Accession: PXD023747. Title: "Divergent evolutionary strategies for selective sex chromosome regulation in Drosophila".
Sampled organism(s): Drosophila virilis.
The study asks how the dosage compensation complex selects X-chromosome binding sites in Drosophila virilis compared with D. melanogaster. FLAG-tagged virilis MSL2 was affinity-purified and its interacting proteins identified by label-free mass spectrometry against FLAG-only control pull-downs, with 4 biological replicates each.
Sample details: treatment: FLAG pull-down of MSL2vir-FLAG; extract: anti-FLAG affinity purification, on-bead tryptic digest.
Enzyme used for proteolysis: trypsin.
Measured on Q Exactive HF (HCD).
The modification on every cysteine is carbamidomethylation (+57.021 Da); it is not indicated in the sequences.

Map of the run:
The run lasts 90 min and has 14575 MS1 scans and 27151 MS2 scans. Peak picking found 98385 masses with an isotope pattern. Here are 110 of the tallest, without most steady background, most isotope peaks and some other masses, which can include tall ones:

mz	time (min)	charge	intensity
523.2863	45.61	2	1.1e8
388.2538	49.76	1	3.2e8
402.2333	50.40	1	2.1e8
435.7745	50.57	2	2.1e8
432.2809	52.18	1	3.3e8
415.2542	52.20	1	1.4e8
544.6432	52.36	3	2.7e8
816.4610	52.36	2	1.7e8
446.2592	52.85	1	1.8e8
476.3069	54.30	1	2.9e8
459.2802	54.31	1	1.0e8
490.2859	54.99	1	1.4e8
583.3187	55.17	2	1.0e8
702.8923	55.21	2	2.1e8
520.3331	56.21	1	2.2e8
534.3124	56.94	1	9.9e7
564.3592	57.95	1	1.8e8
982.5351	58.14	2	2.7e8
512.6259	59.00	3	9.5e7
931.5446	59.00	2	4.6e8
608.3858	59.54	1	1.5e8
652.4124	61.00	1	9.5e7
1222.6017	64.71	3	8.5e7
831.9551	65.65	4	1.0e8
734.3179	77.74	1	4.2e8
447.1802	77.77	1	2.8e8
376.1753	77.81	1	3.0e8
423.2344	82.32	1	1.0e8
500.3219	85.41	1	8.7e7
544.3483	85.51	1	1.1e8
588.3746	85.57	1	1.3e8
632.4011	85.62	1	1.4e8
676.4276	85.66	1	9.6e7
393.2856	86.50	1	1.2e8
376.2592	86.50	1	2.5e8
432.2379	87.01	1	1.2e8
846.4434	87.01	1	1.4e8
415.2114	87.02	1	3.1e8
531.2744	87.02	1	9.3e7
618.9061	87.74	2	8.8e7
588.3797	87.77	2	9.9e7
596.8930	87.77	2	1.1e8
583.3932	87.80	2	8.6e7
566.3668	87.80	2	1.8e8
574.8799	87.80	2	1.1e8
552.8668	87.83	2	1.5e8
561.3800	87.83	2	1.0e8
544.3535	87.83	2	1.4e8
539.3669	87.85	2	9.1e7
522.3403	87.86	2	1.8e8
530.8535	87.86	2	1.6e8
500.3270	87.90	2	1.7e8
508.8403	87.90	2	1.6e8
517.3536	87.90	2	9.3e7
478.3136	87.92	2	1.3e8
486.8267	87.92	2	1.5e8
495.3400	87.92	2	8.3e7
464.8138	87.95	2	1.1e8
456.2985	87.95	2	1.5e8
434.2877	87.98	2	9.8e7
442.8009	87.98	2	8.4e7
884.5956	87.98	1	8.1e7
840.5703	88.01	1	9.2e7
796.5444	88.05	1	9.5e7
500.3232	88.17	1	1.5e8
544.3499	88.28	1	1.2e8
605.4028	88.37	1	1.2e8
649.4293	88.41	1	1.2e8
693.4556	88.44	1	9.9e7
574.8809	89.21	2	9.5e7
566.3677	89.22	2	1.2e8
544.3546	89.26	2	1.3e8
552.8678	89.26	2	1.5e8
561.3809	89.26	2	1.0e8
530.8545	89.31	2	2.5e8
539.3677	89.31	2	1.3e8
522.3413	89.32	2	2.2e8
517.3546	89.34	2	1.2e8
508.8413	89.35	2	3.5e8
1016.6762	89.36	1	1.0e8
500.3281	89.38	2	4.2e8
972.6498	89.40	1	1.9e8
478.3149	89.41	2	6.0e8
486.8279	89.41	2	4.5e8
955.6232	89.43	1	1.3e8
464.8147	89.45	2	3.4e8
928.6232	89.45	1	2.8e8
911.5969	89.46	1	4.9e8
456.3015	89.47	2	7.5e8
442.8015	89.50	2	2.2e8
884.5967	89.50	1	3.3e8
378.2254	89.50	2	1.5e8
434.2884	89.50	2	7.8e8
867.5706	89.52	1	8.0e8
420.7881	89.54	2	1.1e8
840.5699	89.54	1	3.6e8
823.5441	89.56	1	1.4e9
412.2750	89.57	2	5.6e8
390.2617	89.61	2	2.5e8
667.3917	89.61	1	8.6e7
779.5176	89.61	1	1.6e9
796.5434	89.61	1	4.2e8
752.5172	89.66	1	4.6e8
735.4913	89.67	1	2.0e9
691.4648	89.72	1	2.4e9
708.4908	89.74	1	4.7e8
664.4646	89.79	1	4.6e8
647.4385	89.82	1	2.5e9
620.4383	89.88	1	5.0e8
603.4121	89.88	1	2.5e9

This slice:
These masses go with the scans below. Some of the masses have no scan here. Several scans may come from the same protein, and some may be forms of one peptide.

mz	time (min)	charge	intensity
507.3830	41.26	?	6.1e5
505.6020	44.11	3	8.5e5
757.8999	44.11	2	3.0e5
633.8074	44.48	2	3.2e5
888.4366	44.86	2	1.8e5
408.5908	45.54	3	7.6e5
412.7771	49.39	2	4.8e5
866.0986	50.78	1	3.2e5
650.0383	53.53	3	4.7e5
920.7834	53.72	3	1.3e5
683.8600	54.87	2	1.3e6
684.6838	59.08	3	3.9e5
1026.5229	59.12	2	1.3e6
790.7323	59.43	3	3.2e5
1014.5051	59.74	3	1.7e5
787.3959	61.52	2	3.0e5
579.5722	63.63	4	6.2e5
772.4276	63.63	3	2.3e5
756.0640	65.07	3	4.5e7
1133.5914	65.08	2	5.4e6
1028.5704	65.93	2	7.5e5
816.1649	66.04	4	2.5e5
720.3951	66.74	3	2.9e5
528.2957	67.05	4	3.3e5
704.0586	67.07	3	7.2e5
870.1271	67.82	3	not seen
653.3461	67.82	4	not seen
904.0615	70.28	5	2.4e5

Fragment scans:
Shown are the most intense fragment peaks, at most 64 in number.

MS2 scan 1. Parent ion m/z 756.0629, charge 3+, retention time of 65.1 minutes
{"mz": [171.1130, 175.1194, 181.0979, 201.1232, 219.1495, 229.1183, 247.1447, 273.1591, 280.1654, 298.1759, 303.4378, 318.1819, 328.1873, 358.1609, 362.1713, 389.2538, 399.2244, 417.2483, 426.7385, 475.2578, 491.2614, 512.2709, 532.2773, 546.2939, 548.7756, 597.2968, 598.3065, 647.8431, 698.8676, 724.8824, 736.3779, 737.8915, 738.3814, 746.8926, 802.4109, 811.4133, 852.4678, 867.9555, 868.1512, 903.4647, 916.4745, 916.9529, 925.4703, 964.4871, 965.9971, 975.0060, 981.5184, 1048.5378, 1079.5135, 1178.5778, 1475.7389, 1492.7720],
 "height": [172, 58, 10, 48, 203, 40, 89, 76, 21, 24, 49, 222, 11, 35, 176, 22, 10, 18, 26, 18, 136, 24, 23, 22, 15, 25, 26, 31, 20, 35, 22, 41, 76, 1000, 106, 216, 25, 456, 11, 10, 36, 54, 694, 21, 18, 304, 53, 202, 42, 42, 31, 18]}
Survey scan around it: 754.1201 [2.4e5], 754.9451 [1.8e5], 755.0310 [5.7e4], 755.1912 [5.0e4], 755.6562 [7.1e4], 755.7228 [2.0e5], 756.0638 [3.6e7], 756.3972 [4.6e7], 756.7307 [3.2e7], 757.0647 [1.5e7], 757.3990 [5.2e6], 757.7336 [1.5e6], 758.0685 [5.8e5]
Plausible peptides:
1. AVFVDLEPTVVDEVRTGTYR, 0.99
Source protein: Tubulin alpha chain (Dvir\GJ24568, B4LZC9)
Marked peaks:
171.11,b2
175.12,y1
201.12,internal-TV
219.15,internal-VF-CO
229.12,internal-DL
247.14,internal-VF
280.17,internal-PTV-H2O
298.18,internal-PTV
318.18,b3
328.19,internal-VDL
358.16,internal-DLE
362.17,internal-FVD
389.25,a4
417.25,b4
426.74,y7^2+
475.26,internal-FVDL
491.26,y8^2+
512.27,internal-PTVVD
532.28,b5
548.78,y9^2+
597.30,y5
598.31,y10^2+
647.84,y11^2+
736.38,y6-NH3
737.89,y13-H2O^2+
738.38,y13-NH3^2+
746.89,y13^2+
802.41,y14-H2O^2+
811.41,y14^2+
852.47,y7
867.96,y15^2+
916.95,y16-NH3^2+
925.47,y16^2+
964.49,y8-NH3
966.00,y17-H2O^2+
975.01,y17^2+
981.52,y8
1048.54,y18^2+
1079.51,y9-NH3
1178.58,y10-NH3
1475.74,y13-NH3
1492.77,y13

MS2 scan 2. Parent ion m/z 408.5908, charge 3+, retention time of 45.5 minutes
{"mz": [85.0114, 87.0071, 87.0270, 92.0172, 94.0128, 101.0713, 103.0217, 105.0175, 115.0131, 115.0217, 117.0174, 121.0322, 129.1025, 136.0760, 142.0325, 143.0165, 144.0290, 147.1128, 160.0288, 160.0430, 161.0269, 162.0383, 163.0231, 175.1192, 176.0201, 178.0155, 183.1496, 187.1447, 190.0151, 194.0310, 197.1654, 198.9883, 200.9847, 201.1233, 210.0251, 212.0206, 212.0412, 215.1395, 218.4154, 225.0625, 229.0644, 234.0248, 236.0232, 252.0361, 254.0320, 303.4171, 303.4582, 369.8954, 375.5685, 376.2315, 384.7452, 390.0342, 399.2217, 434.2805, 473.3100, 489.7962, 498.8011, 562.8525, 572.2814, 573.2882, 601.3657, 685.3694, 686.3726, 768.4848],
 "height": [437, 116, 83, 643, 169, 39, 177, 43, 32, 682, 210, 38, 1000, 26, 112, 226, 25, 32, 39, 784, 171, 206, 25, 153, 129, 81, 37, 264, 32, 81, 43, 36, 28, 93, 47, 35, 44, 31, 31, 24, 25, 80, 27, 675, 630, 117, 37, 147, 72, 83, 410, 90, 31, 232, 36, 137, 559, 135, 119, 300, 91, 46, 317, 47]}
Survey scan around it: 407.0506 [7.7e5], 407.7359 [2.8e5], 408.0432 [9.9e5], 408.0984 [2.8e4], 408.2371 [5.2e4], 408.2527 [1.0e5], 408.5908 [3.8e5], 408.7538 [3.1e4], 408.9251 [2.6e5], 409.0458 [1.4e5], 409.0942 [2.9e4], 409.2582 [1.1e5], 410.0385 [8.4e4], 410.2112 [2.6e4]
Plausible peptides:
1. VKEVPLNIRR, 0.75
2. other, 0.25
Source protein: Su(Var)3-7, isoform B (Dvir\Su(var)3-7, A0A0Q9WC42), if the peptide is right
Marked peaks:
175.12,y1
375.57,y9^3+
376.23,y6-NH3^2+
384.75,y6^2+
434.28,y7^2+
489.80,y8-H2O^2+
498.80,y8^2+
562.85,y9^2+
768.48,y6

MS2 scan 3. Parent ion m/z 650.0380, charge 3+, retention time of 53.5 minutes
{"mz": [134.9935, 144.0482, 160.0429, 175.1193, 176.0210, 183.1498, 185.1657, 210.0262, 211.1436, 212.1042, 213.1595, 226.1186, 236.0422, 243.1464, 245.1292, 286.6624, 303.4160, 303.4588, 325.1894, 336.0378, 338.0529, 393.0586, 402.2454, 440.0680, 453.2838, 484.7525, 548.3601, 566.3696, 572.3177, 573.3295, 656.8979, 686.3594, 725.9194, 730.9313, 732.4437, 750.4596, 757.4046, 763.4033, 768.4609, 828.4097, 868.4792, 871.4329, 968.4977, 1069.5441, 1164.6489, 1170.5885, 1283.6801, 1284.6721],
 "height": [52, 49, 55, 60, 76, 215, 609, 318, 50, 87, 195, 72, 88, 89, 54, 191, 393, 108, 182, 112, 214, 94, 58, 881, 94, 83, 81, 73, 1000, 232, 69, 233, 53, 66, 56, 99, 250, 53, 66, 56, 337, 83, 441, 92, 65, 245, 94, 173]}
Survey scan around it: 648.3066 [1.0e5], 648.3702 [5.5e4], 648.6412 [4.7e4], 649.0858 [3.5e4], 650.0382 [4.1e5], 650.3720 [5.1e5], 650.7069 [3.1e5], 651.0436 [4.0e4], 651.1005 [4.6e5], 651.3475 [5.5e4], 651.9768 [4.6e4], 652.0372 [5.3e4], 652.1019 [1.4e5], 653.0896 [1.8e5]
Plausible peptides:
1. IVPINKLTTPNANPSNVR, 0.99
Source protein: Su(Var)3-7, isoform B (Dvir\Su(var)3-7, A0A0Q9WC42)
Marked peaks:
175.12,y1
183.15,internal-PI-CO
185.17,a2
211.14,internal-PI
212.10,internal-PN
213.16,b2
243.15,internal-NK
286.66,y5^2+
325.19,internal-PIN
453.28,internal-PINK
484.75,y9^2+
566.37,internal-PINKL
572.32,y5
686.36,y6
757.40,y7
763.40,y14^2+
868.48,y16^2+
871.43,y8
968.50,y9
1069.54,y10
1170.59,y11
1283.68,y12

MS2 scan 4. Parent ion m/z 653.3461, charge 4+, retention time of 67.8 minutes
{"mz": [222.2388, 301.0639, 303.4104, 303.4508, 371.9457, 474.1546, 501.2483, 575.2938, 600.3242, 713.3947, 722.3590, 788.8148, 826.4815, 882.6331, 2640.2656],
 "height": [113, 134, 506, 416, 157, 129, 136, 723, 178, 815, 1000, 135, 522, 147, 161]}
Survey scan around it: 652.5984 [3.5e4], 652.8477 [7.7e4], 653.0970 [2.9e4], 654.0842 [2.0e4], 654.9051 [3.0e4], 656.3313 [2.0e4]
Plausible peptides:
1. NRESLIIQTFKELN[+0.9840]AQFGTQNR with an M+2 precursor, 0.35
2. NRESLIIQTFKELNAQFGTQNR with an M+3 precursor, 0.15
3. NRESLIIQTFKELNAQ[+0.9840]FGTQNR with an M+2 precursor, 0.05
4. NRESLIIQ[+0.9840]TFKELNAQFGTQNR with an M+2 precursor, 0.05
5. other, 0.40
Source protein: HECT-type E3 ubiquitin transferase (Dvir\GJ11179, B4MC97), if the peptide is right
Marked peaks (best match):
501.25,y4-NH3
575.29,y5
713.39,b6
722.36,y6
826.48,b7

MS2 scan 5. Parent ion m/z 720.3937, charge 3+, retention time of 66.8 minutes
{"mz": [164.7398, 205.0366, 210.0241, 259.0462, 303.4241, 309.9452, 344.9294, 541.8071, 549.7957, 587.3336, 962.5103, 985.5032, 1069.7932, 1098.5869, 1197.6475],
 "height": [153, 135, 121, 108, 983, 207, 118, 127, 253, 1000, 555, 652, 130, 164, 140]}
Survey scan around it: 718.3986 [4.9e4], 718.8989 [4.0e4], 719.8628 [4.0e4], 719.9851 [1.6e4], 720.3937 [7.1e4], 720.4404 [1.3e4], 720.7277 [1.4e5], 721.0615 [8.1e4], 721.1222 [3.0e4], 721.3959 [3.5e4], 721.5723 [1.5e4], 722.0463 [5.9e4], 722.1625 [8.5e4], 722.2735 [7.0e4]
Plausible peptides:
1. SSVRVPTGSNLVFIDPMALR, 0.60
2. other, 0.40
Source protein: HECT-type E3 ubiquitin transferase (Dvir\GJ11179, B4MC97), if the peptide is right
Marked peaks:
549.80,b11^2+
587.33,y5
962.51,y8
985.50,b10
1098.59,b11
1197.65,b12

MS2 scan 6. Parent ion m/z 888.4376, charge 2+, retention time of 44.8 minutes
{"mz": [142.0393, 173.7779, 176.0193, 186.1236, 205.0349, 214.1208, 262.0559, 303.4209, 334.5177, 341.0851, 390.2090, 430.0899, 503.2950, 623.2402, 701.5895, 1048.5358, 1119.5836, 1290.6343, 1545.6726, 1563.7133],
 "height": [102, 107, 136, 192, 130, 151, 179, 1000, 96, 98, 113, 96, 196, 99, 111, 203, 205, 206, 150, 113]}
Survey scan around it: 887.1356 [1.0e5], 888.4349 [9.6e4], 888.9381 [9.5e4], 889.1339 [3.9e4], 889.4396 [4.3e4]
Plausible peptides:
1. NVGNTGNASGSNTVITNR, 0.90
Source protein: HECT-type E3 ubiquitin transferase (Dvir\GJ11179, B4MC97)
Marked peaks:
186.12,a2
214.12,b2
390.21,y3
503.30,y4
1048.54,y10
1119.58,y11
1290.63,y13

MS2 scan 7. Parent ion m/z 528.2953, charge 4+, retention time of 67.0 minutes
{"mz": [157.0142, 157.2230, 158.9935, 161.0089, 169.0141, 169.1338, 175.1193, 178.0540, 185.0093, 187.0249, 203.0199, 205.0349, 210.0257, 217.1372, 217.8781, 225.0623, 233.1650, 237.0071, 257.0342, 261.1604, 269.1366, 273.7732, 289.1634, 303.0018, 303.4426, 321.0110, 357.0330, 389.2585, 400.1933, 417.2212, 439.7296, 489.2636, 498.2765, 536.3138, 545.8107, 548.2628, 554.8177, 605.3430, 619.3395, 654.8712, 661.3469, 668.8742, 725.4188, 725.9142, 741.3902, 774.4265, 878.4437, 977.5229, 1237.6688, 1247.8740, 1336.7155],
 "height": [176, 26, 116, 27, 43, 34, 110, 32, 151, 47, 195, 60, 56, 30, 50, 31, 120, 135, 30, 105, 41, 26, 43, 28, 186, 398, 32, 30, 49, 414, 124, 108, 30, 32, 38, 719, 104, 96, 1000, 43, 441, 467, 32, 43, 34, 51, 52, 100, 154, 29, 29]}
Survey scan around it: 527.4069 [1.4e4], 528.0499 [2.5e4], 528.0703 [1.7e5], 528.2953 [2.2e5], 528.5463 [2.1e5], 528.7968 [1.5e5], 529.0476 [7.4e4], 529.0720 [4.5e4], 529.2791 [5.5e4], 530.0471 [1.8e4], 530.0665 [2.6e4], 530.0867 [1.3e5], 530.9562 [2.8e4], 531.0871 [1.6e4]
Plausible peptides:
1. FLVHNVRELEVLLMQNR, 0.99
Source protein: 60S ribosomal protein L32 (Dvir\RpL32, B4M6I0)
Marked peaks:
175.12,y1
233.17,a2
261.16,b2
289.16,y2
400.19,y3-NH3
417.22,y3
498.28,b8^2+
545.81,b9-H2O^2+
548.26,y4
554.82,b9^2+
619.34,b10^2+
661.35,y5
668.87,b11^2+
725.42,b12^2+
725.91,b12^2+ 13C
774.43,y6
1237.67,b10

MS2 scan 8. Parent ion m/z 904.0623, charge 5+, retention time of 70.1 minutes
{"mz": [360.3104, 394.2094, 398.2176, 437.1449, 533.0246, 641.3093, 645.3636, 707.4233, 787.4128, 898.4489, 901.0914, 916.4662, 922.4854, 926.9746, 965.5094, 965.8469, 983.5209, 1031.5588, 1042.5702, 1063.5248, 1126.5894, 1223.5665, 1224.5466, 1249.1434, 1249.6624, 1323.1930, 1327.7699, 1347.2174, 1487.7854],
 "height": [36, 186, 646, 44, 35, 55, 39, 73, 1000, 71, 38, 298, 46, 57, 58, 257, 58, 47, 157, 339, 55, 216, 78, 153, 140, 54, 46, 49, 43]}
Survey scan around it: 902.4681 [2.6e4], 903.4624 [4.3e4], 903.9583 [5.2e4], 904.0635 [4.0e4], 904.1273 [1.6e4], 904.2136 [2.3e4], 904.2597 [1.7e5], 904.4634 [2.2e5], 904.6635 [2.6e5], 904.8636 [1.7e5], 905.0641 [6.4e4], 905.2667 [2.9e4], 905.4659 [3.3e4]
Plausible peptides:
1. IHFPLVTYAPVISAEKAYHEQLSVAEITNACFEPANQMVK, 0.60
2. other, 0.40
Source protein: Tubulin alpha chain (Dvir\GJ24568, B4LZC9), if the peptide is right
Marked peaks:
394.21,y7^2+
398.22,b3
641.31,internal-PANQMV
645.36,internal-PLVTYA
707.42,b6
787.41,y7
898.45,y8-H2O
916.47,y8
922.49,b25^3+
965.51,b26^3+
1042.57,b9
1063.52,y9
1223.57,y10

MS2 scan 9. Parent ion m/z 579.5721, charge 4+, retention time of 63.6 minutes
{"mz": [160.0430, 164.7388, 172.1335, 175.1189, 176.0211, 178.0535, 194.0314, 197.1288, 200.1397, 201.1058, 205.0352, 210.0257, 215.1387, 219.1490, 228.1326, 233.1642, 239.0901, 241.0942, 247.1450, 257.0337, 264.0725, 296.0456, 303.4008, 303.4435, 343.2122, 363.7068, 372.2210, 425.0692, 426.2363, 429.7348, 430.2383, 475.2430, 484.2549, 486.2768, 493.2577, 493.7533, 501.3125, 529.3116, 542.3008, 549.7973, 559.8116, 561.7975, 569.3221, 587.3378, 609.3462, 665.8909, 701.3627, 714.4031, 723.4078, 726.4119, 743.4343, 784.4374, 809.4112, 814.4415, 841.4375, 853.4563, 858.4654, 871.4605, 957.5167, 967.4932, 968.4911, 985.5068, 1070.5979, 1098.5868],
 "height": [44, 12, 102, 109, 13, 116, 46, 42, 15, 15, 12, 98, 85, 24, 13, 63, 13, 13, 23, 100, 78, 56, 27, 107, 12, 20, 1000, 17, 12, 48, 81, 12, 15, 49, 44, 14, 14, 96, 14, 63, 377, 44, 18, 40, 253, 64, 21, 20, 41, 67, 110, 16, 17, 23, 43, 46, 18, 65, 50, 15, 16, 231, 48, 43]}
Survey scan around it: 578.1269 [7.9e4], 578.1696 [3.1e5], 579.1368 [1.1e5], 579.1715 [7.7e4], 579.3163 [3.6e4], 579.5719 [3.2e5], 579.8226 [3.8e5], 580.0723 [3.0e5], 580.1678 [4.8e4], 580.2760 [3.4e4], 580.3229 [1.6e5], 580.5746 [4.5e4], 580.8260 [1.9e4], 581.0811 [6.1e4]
Plausible peptides:
1. SSVRVPTGSNLVFIDPMALRR, 0.99
Source protein: HECT-type E3 ubiquitin transferase (Dvir\GJ11179, B4MC97)
Marked peaks:
175.12,y1
197.13,internal-VP
200.14,internal-NL-CO
219.15,internal-VF-CO
228.13,internal-NL
247.15,internal-VF
363.71,y6-NH3^2+
372.22,y6^2+
429.73,y7^2+
430.24,b4
484.25,b10-H2O^2+
486.28,y8^2+
493.26,b10^2+
501.31,a5
529.31,b5
549.80,b11^2+
559.81,y9^2+
569.32,internal-PMALR
609.35,y10^2+
665.89,y11^2+
726.41,y6-NH3
743.43,y6
784.44,b8
841.44,y7-NH3
853.46,b9-H2O
858.47,y7
871.46,b9
957.52,a10
967.49,b10-H2O
968.49,b10-NH3
985.51,b10
1070.60,a11
1098.59,b11

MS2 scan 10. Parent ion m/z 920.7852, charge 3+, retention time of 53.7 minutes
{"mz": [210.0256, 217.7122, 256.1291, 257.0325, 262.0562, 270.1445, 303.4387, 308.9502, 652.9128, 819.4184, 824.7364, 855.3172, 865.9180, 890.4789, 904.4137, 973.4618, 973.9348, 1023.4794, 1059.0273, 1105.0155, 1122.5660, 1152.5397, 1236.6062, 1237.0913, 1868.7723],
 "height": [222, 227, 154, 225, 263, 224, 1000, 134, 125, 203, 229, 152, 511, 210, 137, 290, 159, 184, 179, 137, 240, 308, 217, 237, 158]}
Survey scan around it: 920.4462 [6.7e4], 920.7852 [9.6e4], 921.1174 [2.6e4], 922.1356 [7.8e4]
Plausible peptides:
1. STVPASTAVNTPSAESHTMATTASNLGR with an M+1 precursor, 0.90
Source protein: HECT-type E3 ubiquitin transferase (Dvir\GJ11179, B4MC97)
Marked peaks:
256.13,internal-PAS
270.14,b3-H2O
824.74,y25^3+
865.92,y17^2+
890.48,y9
973.46,y19^2+
1122.57,y11
1152.54,y23^2+
1236.61,y25^2+

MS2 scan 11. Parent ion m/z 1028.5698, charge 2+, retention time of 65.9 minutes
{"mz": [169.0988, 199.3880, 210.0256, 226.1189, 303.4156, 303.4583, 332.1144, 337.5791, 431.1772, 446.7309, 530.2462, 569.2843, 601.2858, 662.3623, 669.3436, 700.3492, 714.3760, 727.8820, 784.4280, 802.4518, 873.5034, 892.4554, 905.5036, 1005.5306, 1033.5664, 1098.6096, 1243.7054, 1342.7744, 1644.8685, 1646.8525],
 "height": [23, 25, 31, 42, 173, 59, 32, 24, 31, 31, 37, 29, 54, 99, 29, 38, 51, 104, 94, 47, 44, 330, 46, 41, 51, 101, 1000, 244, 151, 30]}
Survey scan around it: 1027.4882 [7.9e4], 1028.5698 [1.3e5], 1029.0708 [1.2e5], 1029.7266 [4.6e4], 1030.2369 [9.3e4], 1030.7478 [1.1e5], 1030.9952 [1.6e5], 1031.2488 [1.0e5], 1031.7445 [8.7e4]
Plausible peptides:
1. IGITDDVVPIQSSLSVSAVR, 0.60
2. other, 0.40
Source protein: HECT-type E3 ubiquitin transferase (Dvir\GJ11179, B4MC97), if the peptide is right
Marked peaks:
431.18,internal-TDDV
714.38,b7
905.50,y9
1033.57,y10
1243.71,y12
1342.77,y13

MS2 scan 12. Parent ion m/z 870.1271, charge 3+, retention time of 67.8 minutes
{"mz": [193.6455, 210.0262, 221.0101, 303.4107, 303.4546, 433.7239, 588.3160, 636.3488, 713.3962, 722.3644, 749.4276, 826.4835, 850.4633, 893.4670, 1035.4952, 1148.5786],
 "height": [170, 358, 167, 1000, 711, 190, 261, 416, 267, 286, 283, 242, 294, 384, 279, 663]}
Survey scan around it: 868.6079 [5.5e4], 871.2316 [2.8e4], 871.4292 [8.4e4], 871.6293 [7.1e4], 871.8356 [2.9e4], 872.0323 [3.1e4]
Plausible peptides:
1. NRESLIIQTFKELNAQFGTQNR with an M+1 precursor, 0.60
2. other, 0.40
Source protein: HECT-type E3 ubiquitin transferase (Dvir\GJ11179, B4MC97), if the peptide is right
Marked peaks:
713.40,b6
722.36,y6
826.48,b7
1035.50,y9
1148.58,y10

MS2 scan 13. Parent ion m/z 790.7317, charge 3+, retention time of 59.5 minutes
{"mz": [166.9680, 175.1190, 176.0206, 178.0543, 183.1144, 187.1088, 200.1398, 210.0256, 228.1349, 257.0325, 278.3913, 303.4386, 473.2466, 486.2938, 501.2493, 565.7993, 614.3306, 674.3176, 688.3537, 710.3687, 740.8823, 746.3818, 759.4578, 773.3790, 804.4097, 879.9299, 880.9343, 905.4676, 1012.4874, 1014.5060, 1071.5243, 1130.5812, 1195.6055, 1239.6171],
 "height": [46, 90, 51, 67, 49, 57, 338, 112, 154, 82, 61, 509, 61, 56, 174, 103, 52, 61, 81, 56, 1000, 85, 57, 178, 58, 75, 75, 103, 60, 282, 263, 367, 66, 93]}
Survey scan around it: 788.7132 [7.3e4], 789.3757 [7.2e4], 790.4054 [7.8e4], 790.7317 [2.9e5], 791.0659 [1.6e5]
Plausible peptides:
1. NINPNSRNDLTPQTMQWAIR with an M+1 precursor, 0.90
Source protein: HECT-type E3 ubiquitin transferase (Dvir\GJ11179, B4MC97)
Marked peaks:
175.12,y1
200.14,a2
228.13,b2
565.80,y9^2+
804.41,y6
905.47,y7
1014.51,y17^2+
1071.52,y18^2+
1130.58,y9
1239.62,b11

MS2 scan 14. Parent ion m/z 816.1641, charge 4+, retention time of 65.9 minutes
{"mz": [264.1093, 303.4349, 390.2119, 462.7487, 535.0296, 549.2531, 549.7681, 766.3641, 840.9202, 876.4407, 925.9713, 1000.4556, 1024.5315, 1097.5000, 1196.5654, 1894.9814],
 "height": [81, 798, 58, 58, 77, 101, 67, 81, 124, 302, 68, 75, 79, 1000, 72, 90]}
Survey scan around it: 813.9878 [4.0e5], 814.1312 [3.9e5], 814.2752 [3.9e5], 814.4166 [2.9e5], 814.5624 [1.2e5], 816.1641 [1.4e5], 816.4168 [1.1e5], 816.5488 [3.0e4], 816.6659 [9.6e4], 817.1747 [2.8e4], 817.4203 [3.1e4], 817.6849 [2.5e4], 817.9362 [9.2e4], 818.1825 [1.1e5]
Plausible peptides:
1. MKETAEAYLGTTIRDAVITVPAYFNDSQR with an M+1 precursor, 0.90
Source protein: Heat shock protein 68b (Dvir\Hsp68b, B4MBZ7)
Marked peaks:
390.21,y3
549.25,y9^2+
840.92,b15^2+
876.44,b16^2+
925.97,b17^2+
1000.46,y8
1024.53,b19-NH3^2+
1097.50,y9
1196.57,y10

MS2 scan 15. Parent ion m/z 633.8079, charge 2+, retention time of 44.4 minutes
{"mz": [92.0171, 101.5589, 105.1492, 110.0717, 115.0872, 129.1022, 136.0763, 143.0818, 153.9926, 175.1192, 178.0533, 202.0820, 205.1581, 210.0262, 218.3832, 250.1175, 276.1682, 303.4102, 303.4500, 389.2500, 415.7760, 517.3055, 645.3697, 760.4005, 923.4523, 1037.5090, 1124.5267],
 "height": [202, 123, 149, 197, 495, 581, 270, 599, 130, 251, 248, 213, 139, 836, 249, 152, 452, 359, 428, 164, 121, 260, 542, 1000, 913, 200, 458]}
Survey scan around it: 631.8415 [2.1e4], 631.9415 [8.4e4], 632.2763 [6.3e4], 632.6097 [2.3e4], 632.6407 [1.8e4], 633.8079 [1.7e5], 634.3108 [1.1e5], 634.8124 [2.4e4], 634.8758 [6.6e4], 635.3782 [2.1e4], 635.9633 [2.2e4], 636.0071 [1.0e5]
Plausible peptides:
1. AASNYDQQLTR, 0.99
Source protein: G protein pathway suppressor 2 (Dvir\GJ15122, B4MFB1)
Marked peaks:
115.09,a2
136.08,imm. Y
143.08,b2
175.12,y1
202.08,internal-SN
276.17,y2
389.25,y3
517.31,y4
645.37,y5
760.40,y6
923.45,y7
1037.51,y8
1124.53,y9

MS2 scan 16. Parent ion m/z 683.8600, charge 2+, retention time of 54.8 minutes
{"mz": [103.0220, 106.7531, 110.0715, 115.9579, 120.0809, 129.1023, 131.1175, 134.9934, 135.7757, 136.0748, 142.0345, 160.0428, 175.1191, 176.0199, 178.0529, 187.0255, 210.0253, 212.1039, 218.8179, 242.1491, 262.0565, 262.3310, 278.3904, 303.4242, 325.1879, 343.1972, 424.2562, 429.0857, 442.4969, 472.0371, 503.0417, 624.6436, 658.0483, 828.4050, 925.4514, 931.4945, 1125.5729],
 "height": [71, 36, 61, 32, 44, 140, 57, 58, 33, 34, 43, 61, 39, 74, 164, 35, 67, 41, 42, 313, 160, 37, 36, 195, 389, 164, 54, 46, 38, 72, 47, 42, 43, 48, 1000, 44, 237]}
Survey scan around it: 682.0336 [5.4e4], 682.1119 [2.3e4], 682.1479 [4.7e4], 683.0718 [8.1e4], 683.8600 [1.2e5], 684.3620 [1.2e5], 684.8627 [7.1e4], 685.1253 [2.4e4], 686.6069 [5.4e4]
Plausible peptides:
1. IQTVPGYANTFR, 0.90
Source protein: Phosphate carrier protein, mitochondrial (Dvir\GJ13684, B4LEW1)
Marked peaks:
120.08,imm. F
136.07,imm. Y
175.12,y1
242.15,b2
325.19,b3-H2O
343.20,b3
424.26,b4-H2O
828.41,y7
925.45,y8
1125.57,y10

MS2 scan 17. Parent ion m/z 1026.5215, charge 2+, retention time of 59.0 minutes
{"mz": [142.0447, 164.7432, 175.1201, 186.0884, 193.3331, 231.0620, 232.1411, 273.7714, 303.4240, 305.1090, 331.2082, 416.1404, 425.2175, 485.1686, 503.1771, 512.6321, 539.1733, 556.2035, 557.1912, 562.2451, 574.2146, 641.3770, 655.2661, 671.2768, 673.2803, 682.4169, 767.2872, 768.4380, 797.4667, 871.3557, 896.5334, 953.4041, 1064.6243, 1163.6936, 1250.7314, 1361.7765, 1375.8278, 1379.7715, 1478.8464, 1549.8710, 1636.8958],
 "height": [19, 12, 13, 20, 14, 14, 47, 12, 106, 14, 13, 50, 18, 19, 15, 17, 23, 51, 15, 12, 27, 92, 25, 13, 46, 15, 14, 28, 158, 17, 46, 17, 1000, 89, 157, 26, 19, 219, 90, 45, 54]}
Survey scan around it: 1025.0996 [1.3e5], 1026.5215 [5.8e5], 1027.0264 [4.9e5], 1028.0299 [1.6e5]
Plausible peptides:
1. DDGQSAVESVPAVGVGGPVVGR, 0.99
Source protein: Phosphate carrier protein, mitochondrial (Dvir\GJ13684, B4LEW1)
Marked peaks:
175.12,y1
186.09,internal-GQ
231.06,b2
232.14,y2
331.21,y3
416.14,b4
485.17,b5-H2O
503.18,b5
556.20,b6-H2O
557.19,b6-NH3
574.21,b6
641.38,y7
655.27,b7-H2O
673.28,b7
797.47,y9
871.36,b9-H2O
896.53,y10
1064.62,y12
1163.69,y13
1250.73,y14
1361.78,y15-H2O
1379.77,y15
1478.85,y16
1549.87,y17
1636.90,y18

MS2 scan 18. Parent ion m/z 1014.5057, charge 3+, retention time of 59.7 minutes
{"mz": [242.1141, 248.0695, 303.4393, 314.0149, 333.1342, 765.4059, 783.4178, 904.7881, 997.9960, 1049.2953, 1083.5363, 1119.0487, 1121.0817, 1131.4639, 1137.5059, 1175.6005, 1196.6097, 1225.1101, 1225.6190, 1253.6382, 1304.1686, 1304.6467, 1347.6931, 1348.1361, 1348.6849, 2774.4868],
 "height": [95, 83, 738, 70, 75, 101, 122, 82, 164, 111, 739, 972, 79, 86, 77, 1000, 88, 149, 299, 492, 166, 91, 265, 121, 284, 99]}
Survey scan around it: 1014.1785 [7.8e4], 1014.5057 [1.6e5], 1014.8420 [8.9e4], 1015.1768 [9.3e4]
Plausible peptides:
1. TSASSTGVIAGNASLSAQITSANADREAFSR with an M+1 precursor, 0.90
Source protein: HECT-type E3 ubiquitin transferase (Dvir\GJ11179, B4MC97)
Marked peaks:
242.11,b3-H2O
765.41,y6
998.00,y19^2+
1083.54,y21^2+
1119.05,y22^2+
1175.60,y23^2+
1225.11,y24^2+
1225.62,y24^2+ 13C
1253.64,y25^2+
1304.17,y26^2+
1347.69,y27^2+

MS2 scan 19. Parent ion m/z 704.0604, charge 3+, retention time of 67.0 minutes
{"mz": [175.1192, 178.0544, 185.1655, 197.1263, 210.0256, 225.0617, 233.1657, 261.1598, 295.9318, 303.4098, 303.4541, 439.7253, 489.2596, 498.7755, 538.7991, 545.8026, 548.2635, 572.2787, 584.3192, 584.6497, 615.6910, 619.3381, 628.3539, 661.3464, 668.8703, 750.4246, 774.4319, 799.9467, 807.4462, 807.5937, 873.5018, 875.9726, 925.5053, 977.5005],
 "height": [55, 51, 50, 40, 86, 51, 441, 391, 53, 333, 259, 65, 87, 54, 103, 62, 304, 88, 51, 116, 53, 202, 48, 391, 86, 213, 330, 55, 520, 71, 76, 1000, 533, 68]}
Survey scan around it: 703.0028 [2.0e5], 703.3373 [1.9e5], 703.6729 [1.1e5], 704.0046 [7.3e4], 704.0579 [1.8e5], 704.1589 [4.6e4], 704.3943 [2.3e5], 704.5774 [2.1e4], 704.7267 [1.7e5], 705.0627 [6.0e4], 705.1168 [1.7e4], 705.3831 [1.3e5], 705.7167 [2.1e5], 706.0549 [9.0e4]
The same neutral mass as scan 7, in a different charge state and at about the same time. Shared peaks include that scan's b2, b10^2+, b11^2+, y1, y4, y5 and y6.
Plausible peptides:
1. FLVHNVRELEVLLMQNR, 0.99
Source protein: 60S ribosomal protein L32 (Dvir\RpL32, B4M6I0)
Marked peaks:
175.12,y1
233.17,a2
261.16,b2
548.26,y4
584.32,y14^3+
619.34,b10^2+
661.35,y5
668.87,b11^2+
750.42,y12^2+
774.43,y6
807.45,y13^2+
873.50,y7
875.97,y14^2+
925.51,y15^2+

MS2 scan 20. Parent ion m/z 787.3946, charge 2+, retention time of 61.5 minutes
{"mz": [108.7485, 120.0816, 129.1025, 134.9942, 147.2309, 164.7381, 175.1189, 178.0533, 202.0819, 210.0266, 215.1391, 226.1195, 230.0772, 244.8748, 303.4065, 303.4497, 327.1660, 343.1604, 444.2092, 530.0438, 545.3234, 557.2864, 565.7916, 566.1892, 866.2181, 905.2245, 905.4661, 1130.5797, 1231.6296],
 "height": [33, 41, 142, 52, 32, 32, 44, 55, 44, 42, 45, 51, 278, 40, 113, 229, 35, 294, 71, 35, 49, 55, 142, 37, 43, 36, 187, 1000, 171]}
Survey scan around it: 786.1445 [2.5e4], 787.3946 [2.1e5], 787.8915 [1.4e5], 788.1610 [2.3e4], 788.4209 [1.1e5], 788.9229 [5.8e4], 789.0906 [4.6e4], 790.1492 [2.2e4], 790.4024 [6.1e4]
Plausible peptides:
1. NDLTPQTMQWAIR, 0.99
Source protein: HECT-type E3 ubiquitin transferase (Dvir\GJ11179, B4MC97)
Marked peaks:
175.12,y1
202.08,a2
215.14,internal-LT
226.12,internal-PQ
230.08,b2
327.17,internal-TPQ
343.16,b3
444.21,b4
545.32,y4
565.79,y9^2+
905.47,y7
1130.58,y9
1231.63,y10

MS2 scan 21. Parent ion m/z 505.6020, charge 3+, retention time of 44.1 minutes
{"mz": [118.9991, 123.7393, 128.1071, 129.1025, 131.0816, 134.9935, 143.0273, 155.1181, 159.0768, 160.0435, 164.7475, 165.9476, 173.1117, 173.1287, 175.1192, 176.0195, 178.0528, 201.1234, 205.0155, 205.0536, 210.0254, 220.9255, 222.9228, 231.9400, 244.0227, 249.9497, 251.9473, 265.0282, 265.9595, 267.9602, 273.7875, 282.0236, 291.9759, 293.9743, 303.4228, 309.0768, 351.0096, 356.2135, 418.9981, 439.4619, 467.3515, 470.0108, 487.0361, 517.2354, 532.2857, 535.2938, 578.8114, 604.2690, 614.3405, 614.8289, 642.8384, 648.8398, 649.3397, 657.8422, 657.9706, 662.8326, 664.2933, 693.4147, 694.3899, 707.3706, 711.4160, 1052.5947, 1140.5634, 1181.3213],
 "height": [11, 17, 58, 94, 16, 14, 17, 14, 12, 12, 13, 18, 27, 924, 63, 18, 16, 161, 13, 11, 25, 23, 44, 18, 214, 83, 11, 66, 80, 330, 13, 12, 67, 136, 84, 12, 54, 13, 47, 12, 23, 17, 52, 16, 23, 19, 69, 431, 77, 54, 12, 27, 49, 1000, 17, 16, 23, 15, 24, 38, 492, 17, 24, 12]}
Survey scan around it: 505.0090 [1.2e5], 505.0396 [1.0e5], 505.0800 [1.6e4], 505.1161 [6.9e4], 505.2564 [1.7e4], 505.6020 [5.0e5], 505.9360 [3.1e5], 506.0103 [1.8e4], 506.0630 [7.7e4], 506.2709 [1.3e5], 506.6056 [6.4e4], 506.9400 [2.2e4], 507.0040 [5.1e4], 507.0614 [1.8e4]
Plausible peptides:
1. TVSASSRDPPTLQR, 0.90
Source protein: HECT-type E3 ubiquitin transferase (Dvir\GJ11179, B4MC97)
Marked peaks:
131.08,internal-SA-CO
159.08,internal-SA
173.13,a2
175.12,y1
201.12,b2
356.21,y6^2+
535.29,y9^2+
578.81,y10^2+
648.84,y12-H2O^2+
649.34,y12-NH3^2+
657.84,y12^2+
693.41,y6-H2O
694.39,y6-NH3
707.37,y13^2+
711.42,y6

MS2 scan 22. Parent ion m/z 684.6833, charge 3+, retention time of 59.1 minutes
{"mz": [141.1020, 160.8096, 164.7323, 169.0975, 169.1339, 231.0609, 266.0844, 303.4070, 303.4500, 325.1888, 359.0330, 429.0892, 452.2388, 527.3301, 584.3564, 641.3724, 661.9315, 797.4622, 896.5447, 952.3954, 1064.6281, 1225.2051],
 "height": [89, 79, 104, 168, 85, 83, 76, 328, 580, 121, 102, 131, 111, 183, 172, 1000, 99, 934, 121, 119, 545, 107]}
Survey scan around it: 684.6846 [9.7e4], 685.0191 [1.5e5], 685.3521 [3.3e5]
Same neutral mass as scan 17, in a different charge state and at about the same time. Recurring here: that scan's b2, y7, y9 and y12.
Plausible peptides:
1. DDGQSAVESVPAVGVGGPVVGR, 0.90
Source protein: Phosphate carrier protein, mitochondrial (Dvir\GJ13684, B4LEW1)
Marked peaks:
141.10,internal-PA-CO
169.10,internal-PA
231.06,b2
325.19,internal-PAVG
527.33,y5
584.36,y6
641.37,y7
797.46,y9
1064.63,y12

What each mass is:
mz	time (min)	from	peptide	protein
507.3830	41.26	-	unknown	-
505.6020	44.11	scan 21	TVSASSRDPPTLQR	HECT-type E3 ubiquitin transferase (B4MC97)
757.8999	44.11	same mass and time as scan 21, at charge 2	TVSASSRDPPTLQR	HECT-type E3 ubiquitin transferase (B4MC97)
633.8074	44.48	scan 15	AASNYDQQLTR	G protein pathway suppressor 2 (B4MFB1)
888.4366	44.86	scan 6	NVGNTGNASGSNTVITNR	HECT-type E3 ubiquitin transferase (B4MC97)
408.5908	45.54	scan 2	VKEVPLNIRR (uncertain)	Dvir\Su(var)3-7, if the peptide is right
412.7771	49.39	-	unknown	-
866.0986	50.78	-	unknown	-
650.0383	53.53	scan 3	IVPINKLTTPNANPSNVR	Dvir\Su(var)3-7
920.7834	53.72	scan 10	STVPASTAVNTPSAESHTMATTASNLGR with an M+1 precursor	HECT-type E3 ubiquitin transferase (B4MC97)
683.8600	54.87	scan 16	IQTVPGYANTFR	Phosphate carrier protein, mitochondrial (B4LEW1)
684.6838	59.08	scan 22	DDGQSAVESVPAVGVGGPVVGR	Phosphate carrier protein, mitochondrial (B4LEW1)
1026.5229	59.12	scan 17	DDGQSAVESVPAVGVGGPVVGR	Phosphate carrier protein, mitochondrial (B4LEW1)
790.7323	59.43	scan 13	NINPNSRNDLTPQTMQWAIR with an M+1 precursor	HECT-type E3 ubiquitin transferase (B4MC97)
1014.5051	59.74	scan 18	TSASSTGVIAGNASLSAQITSANADREAFSR with an M+1 precursor	HECT-type E3 ubiquitin transferase (B4MC97)
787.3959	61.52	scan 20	NDLTPQTMQWAIR	HECT-type E3 ubiquitin transferase (B4MC97)
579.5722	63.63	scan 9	SSVRVPTGSNLVFIDPMALRR	HECT-type E3 ubiquitin transferase (B4MC97)
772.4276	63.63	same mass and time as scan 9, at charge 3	SSVRVPTGSNLVFIDPMALRR	HECT-type E3 ubiquitin transferase (B4MC97)
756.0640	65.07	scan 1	AVFVDLEPTVVDEVRTGTYR	Tubulin alpha chain (B4LZC9)
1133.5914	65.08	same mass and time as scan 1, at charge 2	AVFVDLEPTVVDEVRTGTYR	Tubulin alpha chain (B4LZC9)
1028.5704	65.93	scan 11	IGITDDVVPIQSSLSVSAVR (uncertain)	HECT-type E3 ubiquitin transferase (B4MC97), if the peptide is right
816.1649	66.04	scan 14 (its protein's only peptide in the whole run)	MKETAEAYLGTTIRDAVITVPAYFNDSQR with an M+1 precursor	Dvir\Hsp68b (rests on one peptide)
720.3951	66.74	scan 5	SSVRVPTGSNLVFIDPMALR (uncertain)	HECT-type E3 ubiquitin transferase (B4MC97), if the peptide is right
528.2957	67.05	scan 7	FLVHNVRELEVLLMQNR	Dvir\RpL32
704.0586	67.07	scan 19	FLVHNVRELEVLLMQNR	Dvir\RpL32
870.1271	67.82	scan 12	NRESLIIQTFKELNAQFGTQNR with an M+1 precursor (uncertain)	HECT-type E3 ubiquitin transferase (B4MC97), if the peptide is right
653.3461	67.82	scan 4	NRESLIIQTFKELN[+0.9840]AQFGTQNR with an M+2 precursor (only a guess)	HECT-type E3 ubiquitin transferase (B4MC97), if the peptide is right
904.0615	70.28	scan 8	IHFPLVTYAPVISAEKAYHEQLSVAEITNACFEPANQMVK (uncertain)	Tubulin alpha chain (B4LZC9), if the peptide is right

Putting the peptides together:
- Scans 6, 9, 10, 13, 18, 20 and 21: 7 peptides of HECT-type E3 ubiquitin transferase (Dvir\GJ11179, B4MC97). These scans cover residues 279-309, 1324-1341, 1717-1736, 1743-1791 and 2438-2451 of its 2881 residues. Scans 4, 5, 11 and 12 may belong here too.
- Scans 16, 17 and 22: 2 peptides of Phosphate carrier protein, mitochondrial (Dvir\GJ13684, B4LEW1). These scans cover residues 24-45 and 191-202 of its 362 residues.